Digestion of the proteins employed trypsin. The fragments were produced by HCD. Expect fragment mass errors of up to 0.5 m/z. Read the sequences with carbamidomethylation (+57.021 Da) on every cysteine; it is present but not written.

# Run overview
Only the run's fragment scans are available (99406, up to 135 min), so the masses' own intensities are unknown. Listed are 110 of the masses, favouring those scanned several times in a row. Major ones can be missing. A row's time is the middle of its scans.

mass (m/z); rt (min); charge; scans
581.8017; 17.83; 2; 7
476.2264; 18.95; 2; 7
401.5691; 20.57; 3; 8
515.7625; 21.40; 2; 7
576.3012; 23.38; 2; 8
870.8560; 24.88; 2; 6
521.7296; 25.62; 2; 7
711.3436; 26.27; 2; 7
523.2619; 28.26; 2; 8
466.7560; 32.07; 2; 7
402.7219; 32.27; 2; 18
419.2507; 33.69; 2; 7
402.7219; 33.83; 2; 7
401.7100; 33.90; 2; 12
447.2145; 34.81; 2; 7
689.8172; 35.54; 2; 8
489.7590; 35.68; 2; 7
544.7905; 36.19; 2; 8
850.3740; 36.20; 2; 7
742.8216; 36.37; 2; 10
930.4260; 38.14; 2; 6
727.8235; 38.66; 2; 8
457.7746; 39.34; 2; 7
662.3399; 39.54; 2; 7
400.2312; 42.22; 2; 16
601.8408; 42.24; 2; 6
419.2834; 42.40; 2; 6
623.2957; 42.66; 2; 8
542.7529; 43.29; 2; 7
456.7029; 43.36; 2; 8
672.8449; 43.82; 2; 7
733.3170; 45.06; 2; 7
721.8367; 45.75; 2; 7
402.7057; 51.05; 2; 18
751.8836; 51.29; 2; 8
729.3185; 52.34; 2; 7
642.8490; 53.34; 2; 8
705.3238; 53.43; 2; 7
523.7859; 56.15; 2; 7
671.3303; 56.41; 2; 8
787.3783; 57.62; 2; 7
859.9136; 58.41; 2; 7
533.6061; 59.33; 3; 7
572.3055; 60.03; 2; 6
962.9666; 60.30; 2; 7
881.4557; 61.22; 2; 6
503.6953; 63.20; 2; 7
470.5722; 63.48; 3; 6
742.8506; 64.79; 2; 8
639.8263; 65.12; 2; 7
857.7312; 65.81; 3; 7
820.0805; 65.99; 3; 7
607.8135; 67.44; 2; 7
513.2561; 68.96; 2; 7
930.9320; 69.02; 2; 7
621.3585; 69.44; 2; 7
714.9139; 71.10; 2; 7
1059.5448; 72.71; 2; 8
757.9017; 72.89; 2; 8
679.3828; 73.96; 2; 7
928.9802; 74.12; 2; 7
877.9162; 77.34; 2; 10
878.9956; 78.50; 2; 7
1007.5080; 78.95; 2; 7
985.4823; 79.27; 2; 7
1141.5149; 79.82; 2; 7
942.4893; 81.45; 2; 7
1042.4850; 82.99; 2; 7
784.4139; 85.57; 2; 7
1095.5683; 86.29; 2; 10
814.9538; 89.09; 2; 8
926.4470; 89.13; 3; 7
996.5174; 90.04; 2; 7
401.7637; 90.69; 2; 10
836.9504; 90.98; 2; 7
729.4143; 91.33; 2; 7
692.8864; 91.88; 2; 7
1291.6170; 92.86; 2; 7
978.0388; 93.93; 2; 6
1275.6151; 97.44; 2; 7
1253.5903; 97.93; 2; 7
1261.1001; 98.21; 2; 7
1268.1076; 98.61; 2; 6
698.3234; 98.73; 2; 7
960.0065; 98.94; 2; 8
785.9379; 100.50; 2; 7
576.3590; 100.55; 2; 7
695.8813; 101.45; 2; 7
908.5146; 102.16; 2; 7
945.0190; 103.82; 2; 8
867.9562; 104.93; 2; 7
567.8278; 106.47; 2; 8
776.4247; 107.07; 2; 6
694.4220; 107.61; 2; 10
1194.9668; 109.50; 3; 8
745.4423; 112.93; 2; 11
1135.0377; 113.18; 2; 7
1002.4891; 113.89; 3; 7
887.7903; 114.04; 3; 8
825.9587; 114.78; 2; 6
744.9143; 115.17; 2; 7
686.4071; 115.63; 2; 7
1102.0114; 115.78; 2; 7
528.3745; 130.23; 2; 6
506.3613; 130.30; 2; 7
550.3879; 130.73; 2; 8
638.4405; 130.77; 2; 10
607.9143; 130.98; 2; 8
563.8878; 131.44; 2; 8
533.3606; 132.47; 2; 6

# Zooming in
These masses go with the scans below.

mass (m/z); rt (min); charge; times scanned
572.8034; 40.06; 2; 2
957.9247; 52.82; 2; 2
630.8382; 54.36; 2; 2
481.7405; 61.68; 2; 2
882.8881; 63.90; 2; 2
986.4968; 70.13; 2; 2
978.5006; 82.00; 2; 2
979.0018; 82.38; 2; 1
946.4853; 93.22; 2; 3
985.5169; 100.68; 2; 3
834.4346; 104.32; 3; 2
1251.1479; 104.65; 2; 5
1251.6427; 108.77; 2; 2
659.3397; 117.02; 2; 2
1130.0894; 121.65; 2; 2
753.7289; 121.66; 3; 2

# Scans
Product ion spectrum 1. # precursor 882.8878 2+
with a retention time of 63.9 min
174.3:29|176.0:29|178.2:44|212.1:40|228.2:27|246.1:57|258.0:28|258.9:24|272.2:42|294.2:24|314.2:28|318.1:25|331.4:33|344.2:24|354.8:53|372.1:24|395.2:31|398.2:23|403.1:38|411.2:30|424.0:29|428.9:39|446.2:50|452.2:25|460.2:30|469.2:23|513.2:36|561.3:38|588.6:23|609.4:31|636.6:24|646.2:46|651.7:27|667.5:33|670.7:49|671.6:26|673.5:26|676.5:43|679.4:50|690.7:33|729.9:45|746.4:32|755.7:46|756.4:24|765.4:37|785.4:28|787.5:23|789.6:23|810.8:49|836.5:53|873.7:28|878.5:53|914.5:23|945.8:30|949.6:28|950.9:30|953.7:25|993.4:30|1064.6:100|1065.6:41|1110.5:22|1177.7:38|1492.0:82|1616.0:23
Proposed peptide: CLGPCIDAAQPDEYR
Est. probability: 99%
Other possibilities: none
Fragment ions: y9 = 1064.6; y13 = 1492.0; y7 = 878.5; y5 = 679.4; y9+i = 1065.6; y10 = 1177.7; b3 = 331.4; y13²⁺ = 746.4; y8 = 949.6; b3-NH3 = 314.2; a6 = 673.5

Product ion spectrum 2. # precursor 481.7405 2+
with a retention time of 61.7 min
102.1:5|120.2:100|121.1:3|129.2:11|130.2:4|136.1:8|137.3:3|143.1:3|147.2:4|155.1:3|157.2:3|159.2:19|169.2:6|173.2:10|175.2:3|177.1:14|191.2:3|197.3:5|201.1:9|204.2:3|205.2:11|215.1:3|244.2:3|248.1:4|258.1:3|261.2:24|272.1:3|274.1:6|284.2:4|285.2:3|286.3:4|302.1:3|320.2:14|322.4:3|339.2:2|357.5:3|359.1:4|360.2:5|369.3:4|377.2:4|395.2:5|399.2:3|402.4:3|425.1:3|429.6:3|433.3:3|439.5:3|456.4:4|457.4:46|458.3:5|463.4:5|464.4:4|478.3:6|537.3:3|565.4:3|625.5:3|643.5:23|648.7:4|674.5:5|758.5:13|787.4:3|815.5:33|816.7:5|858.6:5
Proposed peptide: FGDWPVGGK
Est. probability: 99%
Other possibilities: none
Fragment ions: y5 = 457.4; y8 = 815.5; y3 = 261.2; y6 = 643.5; W immonium = 159.2; b3 = 320.2; a2 = 177.1; y7 = 758.5; b2 = 205.2; y1-H2O = 129.2; a4 = 478.3; y4 = 360.2; y5+i = 458.3; y1 = 147.2; y2 = 204.2; y3-NH3 = 244.2; y6-H2O = 625.5

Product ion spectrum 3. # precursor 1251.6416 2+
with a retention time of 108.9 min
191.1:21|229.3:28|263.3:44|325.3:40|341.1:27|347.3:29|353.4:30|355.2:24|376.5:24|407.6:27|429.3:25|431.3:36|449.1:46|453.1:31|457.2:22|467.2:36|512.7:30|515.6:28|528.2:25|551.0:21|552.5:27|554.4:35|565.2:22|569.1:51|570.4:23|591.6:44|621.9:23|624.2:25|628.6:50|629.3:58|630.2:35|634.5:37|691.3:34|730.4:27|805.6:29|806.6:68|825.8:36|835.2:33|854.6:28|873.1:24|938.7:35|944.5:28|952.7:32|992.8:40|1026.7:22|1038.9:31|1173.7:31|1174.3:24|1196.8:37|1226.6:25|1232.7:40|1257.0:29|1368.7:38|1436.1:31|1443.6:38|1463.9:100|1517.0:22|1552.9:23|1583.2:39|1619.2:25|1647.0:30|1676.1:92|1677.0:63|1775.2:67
Proposed peptide: LDEQGNAVGTGEYETLPVQ[Deamidated]LVLR
Est. probability: 50%
Other possibilities: none
Fragment ions: b14 = 1463.9; y15 = 1676.1; y16 = 1775.2; y15+i = 1677.0; y7 = 825.8; y8 = 938.7; b2 = 229.3; a5 = 515.6; y14 = 1619.2

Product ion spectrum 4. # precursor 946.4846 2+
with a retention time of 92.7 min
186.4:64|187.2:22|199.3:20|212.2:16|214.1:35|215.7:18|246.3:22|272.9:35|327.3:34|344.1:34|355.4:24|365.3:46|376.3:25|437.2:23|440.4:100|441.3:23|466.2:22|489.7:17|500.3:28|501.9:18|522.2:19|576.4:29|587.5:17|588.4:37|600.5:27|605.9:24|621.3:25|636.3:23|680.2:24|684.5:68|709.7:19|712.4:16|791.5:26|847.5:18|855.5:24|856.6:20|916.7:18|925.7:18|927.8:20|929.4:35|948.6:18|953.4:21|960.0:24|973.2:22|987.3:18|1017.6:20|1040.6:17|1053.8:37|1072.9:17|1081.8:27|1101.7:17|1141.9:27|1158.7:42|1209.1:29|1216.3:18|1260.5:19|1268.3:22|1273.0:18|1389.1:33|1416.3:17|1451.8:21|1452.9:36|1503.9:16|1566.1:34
Proposed peptide: no reliable match

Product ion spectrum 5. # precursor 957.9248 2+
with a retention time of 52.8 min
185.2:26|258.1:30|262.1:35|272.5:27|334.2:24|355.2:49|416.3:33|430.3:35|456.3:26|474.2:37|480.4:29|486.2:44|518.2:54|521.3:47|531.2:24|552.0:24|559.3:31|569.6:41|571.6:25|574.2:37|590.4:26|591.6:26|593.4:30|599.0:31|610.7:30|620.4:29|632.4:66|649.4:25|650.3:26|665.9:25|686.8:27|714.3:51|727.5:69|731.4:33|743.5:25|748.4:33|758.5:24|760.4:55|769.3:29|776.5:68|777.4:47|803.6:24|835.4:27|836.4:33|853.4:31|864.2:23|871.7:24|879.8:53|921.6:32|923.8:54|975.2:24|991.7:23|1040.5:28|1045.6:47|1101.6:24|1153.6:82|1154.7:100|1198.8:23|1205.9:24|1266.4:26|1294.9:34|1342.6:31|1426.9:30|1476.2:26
Proposed peptide: GVSPEQYTEYQSDPDAK at M+1
Est. probability: 70%
Other possibilities: none
Fragment ions: b10 = 1154.7; y10 = 1153.6; y6 = 632.4; y7 = 760.4; y15²⁺ = 879.8; y4 = 430.3; b7-H2O or y7-NH3 = 743.5

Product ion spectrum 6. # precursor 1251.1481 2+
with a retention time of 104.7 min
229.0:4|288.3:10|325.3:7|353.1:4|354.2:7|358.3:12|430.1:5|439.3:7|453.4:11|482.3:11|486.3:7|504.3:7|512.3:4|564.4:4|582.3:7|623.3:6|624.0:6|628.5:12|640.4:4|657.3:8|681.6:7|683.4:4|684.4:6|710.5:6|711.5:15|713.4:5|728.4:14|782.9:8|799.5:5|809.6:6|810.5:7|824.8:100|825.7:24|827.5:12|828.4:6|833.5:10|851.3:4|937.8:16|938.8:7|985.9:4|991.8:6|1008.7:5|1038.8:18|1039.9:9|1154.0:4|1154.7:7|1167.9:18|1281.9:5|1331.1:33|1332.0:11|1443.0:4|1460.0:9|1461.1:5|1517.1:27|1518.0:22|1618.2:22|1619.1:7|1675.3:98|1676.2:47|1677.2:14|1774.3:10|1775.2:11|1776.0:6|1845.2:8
Proposed peptide: LDEQGNAVGTGEYETLPVQLVLR
Est. probability: 99%
Other possibilities: none
Fragment ions: y7 = 824.8; y15 = 1675.3; y15+i = 1676.2; y11 = 1331.1; y13 = 1517.1; y7+i = 825.7; y13+i = 1518.0; y14 = 1618.2; y10 = 1167.9; y9 = 1038.8; y8 = 937.8; b7-NH3 = 711.5; b7 = 728.4; y5 = 628.5; b3 = 358.3; b8 = 827.5; y16+i = 1775.2; y11+i = 1332.0; y2 = 288.3; y16 = 1774.3; y9+i = 1039.9; y12 = 1460.0; b6 or y11-H2O²⁺ = 657.3; y17 = 1845.2; b8-NH3 = 810.5; b12-NH3 = 1154.7; b4 = 486.3; y8+i = 938.8; y14+i = 1619.1; b7-H2O = 710.5; b8+i = 828.4; a8 = 799.5; y12+i = 1461.1; y19²⁺ = 1008.7; b6-NH3 = 640.4; y12-NH3 = 1443.0

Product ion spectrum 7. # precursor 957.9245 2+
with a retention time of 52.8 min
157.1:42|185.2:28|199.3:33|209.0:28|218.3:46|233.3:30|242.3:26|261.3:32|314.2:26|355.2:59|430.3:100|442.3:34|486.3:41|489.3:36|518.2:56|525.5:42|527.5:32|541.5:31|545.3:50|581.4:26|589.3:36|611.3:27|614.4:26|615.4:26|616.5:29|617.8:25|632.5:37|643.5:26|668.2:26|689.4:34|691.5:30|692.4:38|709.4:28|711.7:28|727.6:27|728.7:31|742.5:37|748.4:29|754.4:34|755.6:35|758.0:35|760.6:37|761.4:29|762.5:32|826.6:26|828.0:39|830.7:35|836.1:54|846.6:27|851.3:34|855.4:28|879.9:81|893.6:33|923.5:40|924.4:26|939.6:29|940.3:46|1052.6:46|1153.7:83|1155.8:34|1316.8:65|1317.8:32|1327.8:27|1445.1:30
Proposed peptide: GVSPEQYTEYQSDPDAK at M+1
Est. probability: 99%
Other possibilities: none
Fragment ions: y4 = 430.3; y10 = 1153.7; y15²⁺ = 879.9; y11 = 1316.8; y14²⁺ = 836.1; y5 = 545.3; y2 = 218.3; y9 = 1052.6; b2 = 157.1; y8 = 923.5; y6 = 632.5; y7 = 760.6; y11+i = 1317.8; y6-NH3 = 615.4; y6-H2O = 614.4; y8+i = 924.4; b6-NH3 = 581.4

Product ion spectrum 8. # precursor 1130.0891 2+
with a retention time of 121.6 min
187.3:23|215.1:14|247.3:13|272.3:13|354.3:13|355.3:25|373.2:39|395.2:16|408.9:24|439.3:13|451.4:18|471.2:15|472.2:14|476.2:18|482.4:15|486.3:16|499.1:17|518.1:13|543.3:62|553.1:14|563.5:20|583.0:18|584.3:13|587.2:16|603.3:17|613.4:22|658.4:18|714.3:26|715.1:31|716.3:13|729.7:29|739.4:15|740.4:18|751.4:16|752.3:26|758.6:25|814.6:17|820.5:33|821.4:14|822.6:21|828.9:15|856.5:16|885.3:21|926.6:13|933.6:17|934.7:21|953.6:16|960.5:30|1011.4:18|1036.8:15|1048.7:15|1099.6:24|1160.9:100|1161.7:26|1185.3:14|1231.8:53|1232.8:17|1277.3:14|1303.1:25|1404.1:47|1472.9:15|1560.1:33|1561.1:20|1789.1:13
Proposed peptide: DVSAVDLGVTAAGAVLSGVSDEVK
Est. probability: 99%
Other possibilities: none
Fragment ions: y12 = 1160.9; y13 = 1231.8; y15 = 1404.1; b4 = 373.2; y17 = 1560.1; y8 = 820.5; a8 = 729.7; y12+i = 1161.7; y16²⁺ = 752.3; b4-H2O = 355.3; y14 = 1303.1; b12 = 1099.6; a2 = 187.3; y17+i = 1561.1; y9 = 933.6; y13+i = 1232.8; b6 = 587.2; b9 = 856.5; b8-H2O = 739.4; b2 = 215.1; y8+i = 821.4

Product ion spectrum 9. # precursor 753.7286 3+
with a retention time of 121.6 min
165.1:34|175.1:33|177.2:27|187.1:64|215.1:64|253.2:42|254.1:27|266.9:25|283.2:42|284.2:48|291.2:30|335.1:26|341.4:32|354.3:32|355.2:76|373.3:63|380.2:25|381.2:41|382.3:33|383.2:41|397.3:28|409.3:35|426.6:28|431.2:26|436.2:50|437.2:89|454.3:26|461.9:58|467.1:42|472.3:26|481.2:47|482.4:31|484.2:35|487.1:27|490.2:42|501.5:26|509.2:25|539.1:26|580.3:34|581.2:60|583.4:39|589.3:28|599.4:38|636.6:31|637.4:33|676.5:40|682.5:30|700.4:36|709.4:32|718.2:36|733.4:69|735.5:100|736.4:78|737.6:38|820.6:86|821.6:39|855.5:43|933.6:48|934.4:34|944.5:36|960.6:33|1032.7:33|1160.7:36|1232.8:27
The same neutral mass as scan 8, at another charge and at about the same time. Shared peaks include scan 8's b2, b4, y8, y9 and y12.
Proposed peptide: DVSAVDLGVTAAGAVLSGVSDEVK
Est. probability: 90%
Other possibilities: none
Fragment ions: y8 = 820.6; y7 = 733.4; b2 = 215.1; a2 = 187.1; b4 = 373.3; y12²⁺ = 581.2; y9 = 933.6; y4 = 490.2; y6 = 676.5; y8+i = 821.6; b7 = 700.4; y12 = 1160.7; y9+i = 934.4; y10 = 1032.7; b5 = 472.3; b5-H2O = 454.3

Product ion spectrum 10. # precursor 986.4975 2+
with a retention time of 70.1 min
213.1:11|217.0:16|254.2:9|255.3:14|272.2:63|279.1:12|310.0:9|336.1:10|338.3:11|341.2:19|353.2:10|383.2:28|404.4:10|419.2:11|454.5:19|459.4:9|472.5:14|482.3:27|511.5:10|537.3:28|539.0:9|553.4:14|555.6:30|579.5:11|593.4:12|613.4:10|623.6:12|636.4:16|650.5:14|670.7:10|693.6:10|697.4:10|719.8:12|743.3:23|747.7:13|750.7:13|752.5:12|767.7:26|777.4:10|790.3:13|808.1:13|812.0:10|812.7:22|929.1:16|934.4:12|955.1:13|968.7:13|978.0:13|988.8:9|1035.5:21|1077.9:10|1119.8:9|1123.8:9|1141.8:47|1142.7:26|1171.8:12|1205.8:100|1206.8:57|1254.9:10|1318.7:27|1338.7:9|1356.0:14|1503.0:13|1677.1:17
Proposed peptide: VPVGEATLPGVTVAM[Oxidation]M[Oxidation]DPR
Est. probability: 90%
Other possibilities: none
Fragment ions: y11 = 1205.8; y2 = 272.2; y11+i = 1206.8; y12 = 1318.7; b5 = 482.3; b8 = 767.7; a5 = 454.5; y16 = 1677.1; b7-H2O = 636.4; b6 = 553.4; y2-NH3 = 255.3; y6 = 752.5; b4 = 353.2; y2-H2O = 254.2

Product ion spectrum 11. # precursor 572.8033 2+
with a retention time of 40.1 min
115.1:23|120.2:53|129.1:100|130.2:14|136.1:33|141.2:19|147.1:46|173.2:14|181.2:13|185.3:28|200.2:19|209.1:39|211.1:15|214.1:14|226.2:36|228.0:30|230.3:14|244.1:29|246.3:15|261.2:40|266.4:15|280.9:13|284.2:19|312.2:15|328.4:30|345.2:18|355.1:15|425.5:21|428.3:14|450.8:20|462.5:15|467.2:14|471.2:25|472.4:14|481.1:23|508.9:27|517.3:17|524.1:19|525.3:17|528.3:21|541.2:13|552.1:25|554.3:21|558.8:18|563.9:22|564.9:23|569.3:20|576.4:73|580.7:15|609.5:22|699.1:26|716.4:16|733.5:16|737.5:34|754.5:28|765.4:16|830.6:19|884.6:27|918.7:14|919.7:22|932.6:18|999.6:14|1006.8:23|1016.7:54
Proposed peptide: KPDDLPAFNK
Est. probability: 99%
Other possibilities: none
Fragment ions: y1-H2O = 129.1; y5 = 576.4; y9 = 1016.7; F immonium = 120.2; y1 = 147.1; y2 = 261.2; b2-NH3 = 209.1; b2 = 226.2; b7 = 737.5; y2-NH3 = 244.1; b8 = 884.6; y9²⁺ = 508.9; precursor-H2O²⁺ = 563.9; y8 = 919.7; b5 = 569.3; a4 = 428.3; y9-NH3 = 999.6

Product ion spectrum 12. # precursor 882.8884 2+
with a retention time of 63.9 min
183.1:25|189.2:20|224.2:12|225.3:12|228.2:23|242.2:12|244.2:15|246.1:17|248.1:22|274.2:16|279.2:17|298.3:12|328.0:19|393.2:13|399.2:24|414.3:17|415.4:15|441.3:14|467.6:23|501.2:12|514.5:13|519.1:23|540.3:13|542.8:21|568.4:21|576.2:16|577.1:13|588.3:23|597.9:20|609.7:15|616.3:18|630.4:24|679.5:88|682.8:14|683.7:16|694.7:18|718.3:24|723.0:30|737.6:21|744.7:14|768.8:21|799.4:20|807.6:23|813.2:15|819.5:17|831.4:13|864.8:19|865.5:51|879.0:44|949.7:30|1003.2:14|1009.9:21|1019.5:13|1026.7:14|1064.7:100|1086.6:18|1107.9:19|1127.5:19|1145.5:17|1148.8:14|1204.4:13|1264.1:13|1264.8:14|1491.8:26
The same precursor as scan 1 and at about the same time. Recurring here: scan 1's y5, y8, y9 and y13.
Proposed peptide: CLGPCIDAAQPDEYR
Est. probability: 98%
Other possibilities: none
Fragment ions: y9 = 1064.7; y5 = 679.5; y8 = 949.7; y13 = 1491.8; y12²⁺ = 718.3; b5 = 588.3; y3 = 467.6; y6 = 807.6; b10 = 1086.6; b2 = 274.2

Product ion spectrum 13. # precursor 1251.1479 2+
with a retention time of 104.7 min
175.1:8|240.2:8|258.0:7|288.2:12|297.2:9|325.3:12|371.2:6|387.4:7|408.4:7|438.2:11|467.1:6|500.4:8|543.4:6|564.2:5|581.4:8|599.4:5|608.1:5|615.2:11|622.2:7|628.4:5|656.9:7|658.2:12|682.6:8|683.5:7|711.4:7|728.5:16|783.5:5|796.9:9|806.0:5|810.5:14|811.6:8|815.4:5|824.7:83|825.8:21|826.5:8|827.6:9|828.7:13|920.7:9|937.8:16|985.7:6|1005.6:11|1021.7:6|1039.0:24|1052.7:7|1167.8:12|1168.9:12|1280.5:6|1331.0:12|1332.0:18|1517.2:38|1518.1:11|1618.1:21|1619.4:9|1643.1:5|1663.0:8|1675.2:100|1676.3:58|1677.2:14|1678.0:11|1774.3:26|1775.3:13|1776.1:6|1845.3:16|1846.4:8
The same precursor as scan 6 and at about the same time. The peaks in common include that scan's y9, y10, y11, y13, y14, y15, y16 and y17.
Proposed peptide: LDEQGNAVGTGEYETLPVQLVLR
Est. probability: 99%
Other possibilities: none
Fragment ions: y15 = 1675.2; y7 = 824.7; y15+i = 1676.3; y13 = 1517.2; y16 = 1774.3; y9 = 1039.0; y7+i = 825.8; y14 = 1618.1; y8 = 937.8; y17 = 1845.3; b7 = 728.5; b8-NH3 = 810.5; y16+i = 1775.3; y10 = 1167.8; y11 = 1331.0; y2 = 288.2; y13+i = 1518.1; y8-NH3 = 920.7; b8 = 827.6; y4 = 500.4; y17+i = 1846.4; y1 = 175.1; b8-NH3+i = 811.6; y3 = 387.4; b7-NH3 = 711.4; b5 = 543.4; b10 = 985.7; y5 = 628.4

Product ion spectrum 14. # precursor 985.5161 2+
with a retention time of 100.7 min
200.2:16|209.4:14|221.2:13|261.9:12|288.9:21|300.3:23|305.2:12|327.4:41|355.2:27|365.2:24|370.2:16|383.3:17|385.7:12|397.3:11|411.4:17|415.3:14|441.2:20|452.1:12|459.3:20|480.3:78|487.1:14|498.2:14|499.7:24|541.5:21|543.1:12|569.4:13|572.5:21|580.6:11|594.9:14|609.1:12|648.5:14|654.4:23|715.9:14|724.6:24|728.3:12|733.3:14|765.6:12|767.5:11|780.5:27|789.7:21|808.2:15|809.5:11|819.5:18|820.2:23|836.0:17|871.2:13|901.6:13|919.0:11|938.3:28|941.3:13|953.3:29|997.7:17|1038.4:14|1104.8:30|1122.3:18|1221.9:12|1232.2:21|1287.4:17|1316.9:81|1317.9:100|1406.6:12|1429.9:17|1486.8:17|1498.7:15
Proposed peptide: N[Deamidated]AIPSGIPDESVPLYLQR
Est. probability: 45%
Other possibilities: none
Fragment ions: y11 = 1316.9; y9 = 1104.8; b7 = 654.4; b3 = 300.3; y6 = 789.7; b6 = 541.5; y13 = 1486.8; y15²⁺ = 836.0; y12 = 1429.9; y12²⁺ = 715.9; b4 = 397.3

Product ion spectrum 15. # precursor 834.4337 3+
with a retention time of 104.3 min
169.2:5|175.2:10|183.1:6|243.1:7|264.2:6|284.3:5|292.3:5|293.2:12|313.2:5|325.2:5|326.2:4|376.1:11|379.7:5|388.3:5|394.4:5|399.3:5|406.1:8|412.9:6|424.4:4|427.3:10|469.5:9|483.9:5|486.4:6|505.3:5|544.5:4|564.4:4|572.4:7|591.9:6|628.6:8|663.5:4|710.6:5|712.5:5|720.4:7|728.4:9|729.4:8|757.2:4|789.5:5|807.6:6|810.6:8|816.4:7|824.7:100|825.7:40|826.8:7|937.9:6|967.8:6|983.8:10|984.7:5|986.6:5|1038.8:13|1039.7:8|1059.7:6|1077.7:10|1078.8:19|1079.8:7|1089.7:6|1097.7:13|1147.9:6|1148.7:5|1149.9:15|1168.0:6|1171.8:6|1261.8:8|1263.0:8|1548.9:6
The same neutral mass as scan 13, in a different charge state and at about the same time. Recurring here: that scan's b7, y1, y5, y7, y9 and y10.
Proposed peptide: LDEQGNAVGTGEYETLPVQLVLR
Est. probability: 90%
Other possibilities: none
Fragment ions: y7 = 824.7; y7+i = 825.7; y10-H2O = 1149.9; y9 = 1038.8; y1 = 175.2; y8²⁺ = 469.5; b7 = 728.4; b8-NH3 = 810.6; y5 = 628.6; y9+i = 1039.7; y7²⁺ = 412.9; b12 = 1171.8; b4 = 486.4; y7-NH3 = 807.6; y10 = 1168.0

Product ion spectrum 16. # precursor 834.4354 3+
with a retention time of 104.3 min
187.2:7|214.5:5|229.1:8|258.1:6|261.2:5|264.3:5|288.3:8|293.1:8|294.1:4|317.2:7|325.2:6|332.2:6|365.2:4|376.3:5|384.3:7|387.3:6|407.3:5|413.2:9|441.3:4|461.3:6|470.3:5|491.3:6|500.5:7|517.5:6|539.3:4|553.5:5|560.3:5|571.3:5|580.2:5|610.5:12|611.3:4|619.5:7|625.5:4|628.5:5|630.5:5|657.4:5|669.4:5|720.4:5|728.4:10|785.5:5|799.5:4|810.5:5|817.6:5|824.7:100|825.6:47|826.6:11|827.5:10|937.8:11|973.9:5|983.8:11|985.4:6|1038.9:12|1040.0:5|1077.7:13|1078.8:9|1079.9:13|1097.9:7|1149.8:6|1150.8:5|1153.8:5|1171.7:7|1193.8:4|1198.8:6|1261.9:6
The same neutral mass as scan 6, in a different charge state and at about the same time. Recurring here: scan 6's b7, y2, y5, y7, y8 and y9.
Proposed peptide: LDEQGNAVGTGEYETLPVQLVLR
Est. probability: 99%
Other possibilities: none
Fragment ions: y7 = 824.7; y7+i = 825.6; y5-H2O = 610.5; y9 = 1038.9; y8 = 937.8; b7 = 728.4; y7²⁺ = 413.2; b2 = 229.1; y2 = 288.3; b12 = 1171.7; y4 = 500.5; y10-H2O = 1149.8; y3 = 387.3; y5 = 628.5; b8-NH3 = 810.5; y9+i = 1040.0; b6 = 657.4; a8 = 799.5; y5-H2O+i = 611.3

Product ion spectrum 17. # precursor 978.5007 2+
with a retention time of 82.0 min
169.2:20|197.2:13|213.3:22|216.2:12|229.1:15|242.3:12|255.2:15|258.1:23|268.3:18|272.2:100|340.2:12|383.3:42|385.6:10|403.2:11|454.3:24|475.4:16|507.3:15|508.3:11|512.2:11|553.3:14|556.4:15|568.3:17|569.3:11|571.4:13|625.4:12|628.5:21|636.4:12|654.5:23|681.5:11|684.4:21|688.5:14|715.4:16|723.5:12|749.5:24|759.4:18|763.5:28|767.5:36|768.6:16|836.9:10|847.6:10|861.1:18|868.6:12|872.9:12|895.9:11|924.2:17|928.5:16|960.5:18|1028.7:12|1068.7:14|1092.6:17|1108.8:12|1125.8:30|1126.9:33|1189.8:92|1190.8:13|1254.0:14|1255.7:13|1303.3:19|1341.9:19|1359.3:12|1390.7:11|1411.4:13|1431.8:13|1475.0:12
Against scan 10, the neutral mass is about 15.99 Da lighter. The peaks in common include scan 10's b6, b8 and y2. Shifted by that mass: that scan's y11 to 1189.8.
Proposed peptide: VPVGEATLPGVTVAM[Oxidation]MDPR
Est. probability: 55%
Other possibilities: VPVGEATLPGVTVAMM[Oxidation]DPR (confidence 35%)
The peaks do not settle the modification site.
Fragment ions (top candidate): y2 = 272.2; y11 = 1189.8; b8 = 767.5; b8-H2O = 749.5; a5 = 454.3; b7 = 654.5; a2 = 169.2; a3 = 268.3; y10 = 1092.6; b8+i = 768.6; y2-NH3 = 255.2; b6 = 553.3; b2 = 197.2; y11+i = 1190.8; b7-H2O = 636.4

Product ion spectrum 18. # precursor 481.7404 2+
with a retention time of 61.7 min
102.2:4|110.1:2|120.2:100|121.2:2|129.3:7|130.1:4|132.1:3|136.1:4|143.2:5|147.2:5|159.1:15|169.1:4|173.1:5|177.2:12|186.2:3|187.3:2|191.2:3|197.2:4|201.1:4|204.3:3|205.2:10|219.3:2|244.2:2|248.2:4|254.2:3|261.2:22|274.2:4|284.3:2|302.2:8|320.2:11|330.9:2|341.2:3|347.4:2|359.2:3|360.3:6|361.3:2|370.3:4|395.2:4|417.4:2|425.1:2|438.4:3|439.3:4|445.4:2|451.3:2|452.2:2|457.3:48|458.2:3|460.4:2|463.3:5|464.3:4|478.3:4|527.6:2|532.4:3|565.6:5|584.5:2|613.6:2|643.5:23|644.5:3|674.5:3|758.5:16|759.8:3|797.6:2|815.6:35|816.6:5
Same precursor as scan 2 and at about the same time. The peaks in common include that scan's y1, y2, y3, y4, y5, y6, y7 and y8.
Proposed peptide: FGDWPVGGK
Est. probability: 99%
Other possibilities: none
Fragment ions: y5 = 457.3; y8 = 815.6; y6 = 643.5; y3 = 261.2; y7 = 758.5; W immonium = 159.1; a2 = 177.2; b3 = 320.2; b2 = 205.2; b3-H2O = 302.2; y4 = 360.3; y1 = 147.2; y2 = 204.3; y6+i = 644.5; y2-H2O = 186.2; y5+i = 458.2; y4+i = 361.3

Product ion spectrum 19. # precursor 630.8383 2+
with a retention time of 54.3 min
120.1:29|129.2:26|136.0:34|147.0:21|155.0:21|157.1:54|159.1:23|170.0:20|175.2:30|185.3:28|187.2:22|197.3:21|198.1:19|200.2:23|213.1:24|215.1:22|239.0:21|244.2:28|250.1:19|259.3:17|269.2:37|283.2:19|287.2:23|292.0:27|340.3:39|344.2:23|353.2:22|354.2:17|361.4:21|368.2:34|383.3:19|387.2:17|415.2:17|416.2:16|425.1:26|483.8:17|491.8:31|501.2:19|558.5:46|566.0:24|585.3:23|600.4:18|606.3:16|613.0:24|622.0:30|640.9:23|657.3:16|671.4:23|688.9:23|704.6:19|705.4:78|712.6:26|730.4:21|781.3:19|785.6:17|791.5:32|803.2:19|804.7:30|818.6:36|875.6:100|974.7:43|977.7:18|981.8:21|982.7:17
Proposed peptide: AGGTVGIFPQGTR
Est. probability: 99%
Other possibilities: none
Fragment ions: y8 = 875.6; y6 = 705.4; y1-H2O = 157.1; y5 = 558.5; y9 = 974.7; b4-H2O = 269.2; y7 = 818.6; b5-H2O = 368.2; precursor-H2O²⁺ = 622.0; y1 = 175.2; F immonium = 120.1; b2 = 129.2; b4 = 287.2; a4 or y2-NH3 = 259.3

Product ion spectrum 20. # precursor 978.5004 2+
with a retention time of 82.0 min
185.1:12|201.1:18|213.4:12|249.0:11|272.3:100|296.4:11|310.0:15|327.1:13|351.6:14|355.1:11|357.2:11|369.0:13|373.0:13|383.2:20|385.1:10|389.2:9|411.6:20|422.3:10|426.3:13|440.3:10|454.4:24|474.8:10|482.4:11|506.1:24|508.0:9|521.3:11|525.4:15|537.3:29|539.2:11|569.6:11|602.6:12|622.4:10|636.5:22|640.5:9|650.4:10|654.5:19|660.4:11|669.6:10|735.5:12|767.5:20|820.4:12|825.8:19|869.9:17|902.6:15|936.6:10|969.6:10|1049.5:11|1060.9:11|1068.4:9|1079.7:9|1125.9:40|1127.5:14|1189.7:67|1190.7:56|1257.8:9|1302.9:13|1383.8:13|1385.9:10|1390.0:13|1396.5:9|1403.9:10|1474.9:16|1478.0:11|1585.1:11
Relative to scan 10, this peptide measures about 15.99 Da lighter. Shared peaks include that scan's b5, b8 and y2. Moved by the same mass: that scan's y11 to 1189.7, y12 to 1302.9.
Proposed peptide: VPVGEATLPGVTVAM[Oxidation]MDPR
Est. probability: 50%
Other possibilities: VPVGEATLPGVTVAMM[Oxidation]DPR (confidence 40%)
The peaks do not settle the modification site.
Fragment ions (top candidate): y2 = 272.3; y11 = 1189.7; y11+i = 1190.7; a5 = 454.4; b7-H2O = 636.5; b8 = 767.5; b7 = 654.5; y14 = 1474.9; a6 = 525.4; y12 = 1302.9; b3 = 296.4; b5 = 482.4; y8 = 936.6; y13-H2O = 1385.9; y13 = 1403.9; precursor-H2O²⁺ = 969.6

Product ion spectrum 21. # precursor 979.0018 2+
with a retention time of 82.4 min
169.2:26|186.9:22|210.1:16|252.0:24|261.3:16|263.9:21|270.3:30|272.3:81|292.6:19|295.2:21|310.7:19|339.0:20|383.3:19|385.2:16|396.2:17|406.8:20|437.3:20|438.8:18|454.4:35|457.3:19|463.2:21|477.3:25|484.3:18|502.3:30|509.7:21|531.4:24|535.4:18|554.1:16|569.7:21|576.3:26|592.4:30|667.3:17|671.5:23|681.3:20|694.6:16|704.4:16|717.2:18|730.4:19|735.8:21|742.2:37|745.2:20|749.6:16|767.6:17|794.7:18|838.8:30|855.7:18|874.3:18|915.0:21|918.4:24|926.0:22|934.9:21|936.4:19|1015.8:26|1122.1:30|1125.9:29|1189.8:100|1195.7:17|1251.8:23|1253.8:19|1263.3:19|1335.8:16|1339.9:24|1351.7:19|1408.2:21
Proposed peptide: no peptide assigned

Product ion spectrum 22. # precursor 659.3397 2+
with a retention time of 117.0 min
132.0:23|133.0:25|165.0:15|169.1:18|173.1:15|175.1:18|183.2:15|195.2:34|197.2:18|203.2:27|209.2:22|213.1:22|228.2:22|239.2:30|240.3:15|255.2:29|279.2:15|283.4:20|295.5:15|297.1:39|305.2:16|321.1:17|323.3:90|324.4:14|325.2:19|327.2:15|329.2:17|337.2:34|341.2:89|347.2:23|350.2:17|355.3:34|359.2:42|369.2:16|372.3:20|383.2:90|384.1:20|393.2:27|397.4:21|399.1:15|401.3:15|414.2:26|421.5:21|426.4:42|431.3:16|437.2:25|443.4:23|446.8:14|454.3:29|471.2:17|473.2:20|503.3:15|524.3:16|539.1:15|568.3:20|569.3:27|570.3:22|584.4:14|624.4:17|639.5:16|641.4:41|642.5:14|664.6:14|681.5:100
Proposed peptide: [Gln->pyro-Glu]-QTQINLLSSM[Oxidation]AI
Est. probability: 99%
Other possibilities: none
Fragment ions: b6 = 681.5; b3-H2O = 323.3; b3 = 341.2; b4 = 454.3; y2 = 203.2; y4 or b4-NH3 = 437.2; b2 = 213.1; b5 = 568.3; y3 = 350.2; y5 = 524.3

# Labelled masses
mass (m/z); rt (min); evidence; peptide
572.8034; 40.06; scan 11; KPDDLPAFNK
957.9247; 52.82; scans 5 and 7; GVSPEQYTEYQSDPDAK at M+1
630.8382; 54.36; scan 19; AGGTVGIFPQGTR
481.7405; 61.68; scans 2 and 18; FGDWPVGGK
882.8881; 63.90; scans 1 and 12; CLGPCIDAAQPDEYR
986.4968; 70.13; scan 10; VPVGEATLPGVTVAM[Oxidation]M[Oxidation]DPR
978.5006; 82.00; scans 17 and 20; VPVGEATLPGVTVAM[Oxidation]MDPR (site uncertain)
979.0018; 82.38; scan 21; unknown
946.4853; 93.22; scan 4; unknown
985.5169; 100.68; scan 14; N[Deamidated]AIPSGIPDESVPLYLQR (only a guess)
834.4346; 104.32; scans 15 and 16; LDEQGNAVGTGEYETLPVQLVLR
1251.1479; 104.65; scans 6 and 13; LDEQGNAVGTGEYETLPVQLVLR
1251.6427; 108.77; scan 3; LDEQGNAVGTGEYETLPVQ[Deamidated]LVLR (only a guess)
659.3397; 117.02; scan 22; [Gln->pyro-Glu]-QTQINLLSSM[Oxidation]AI
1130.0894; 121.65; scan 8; DVSAVDLGVTAAGAVLSGVSDEVK
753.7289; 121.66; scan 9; DVSAVDLGVTAAGAVLSGVSDEVK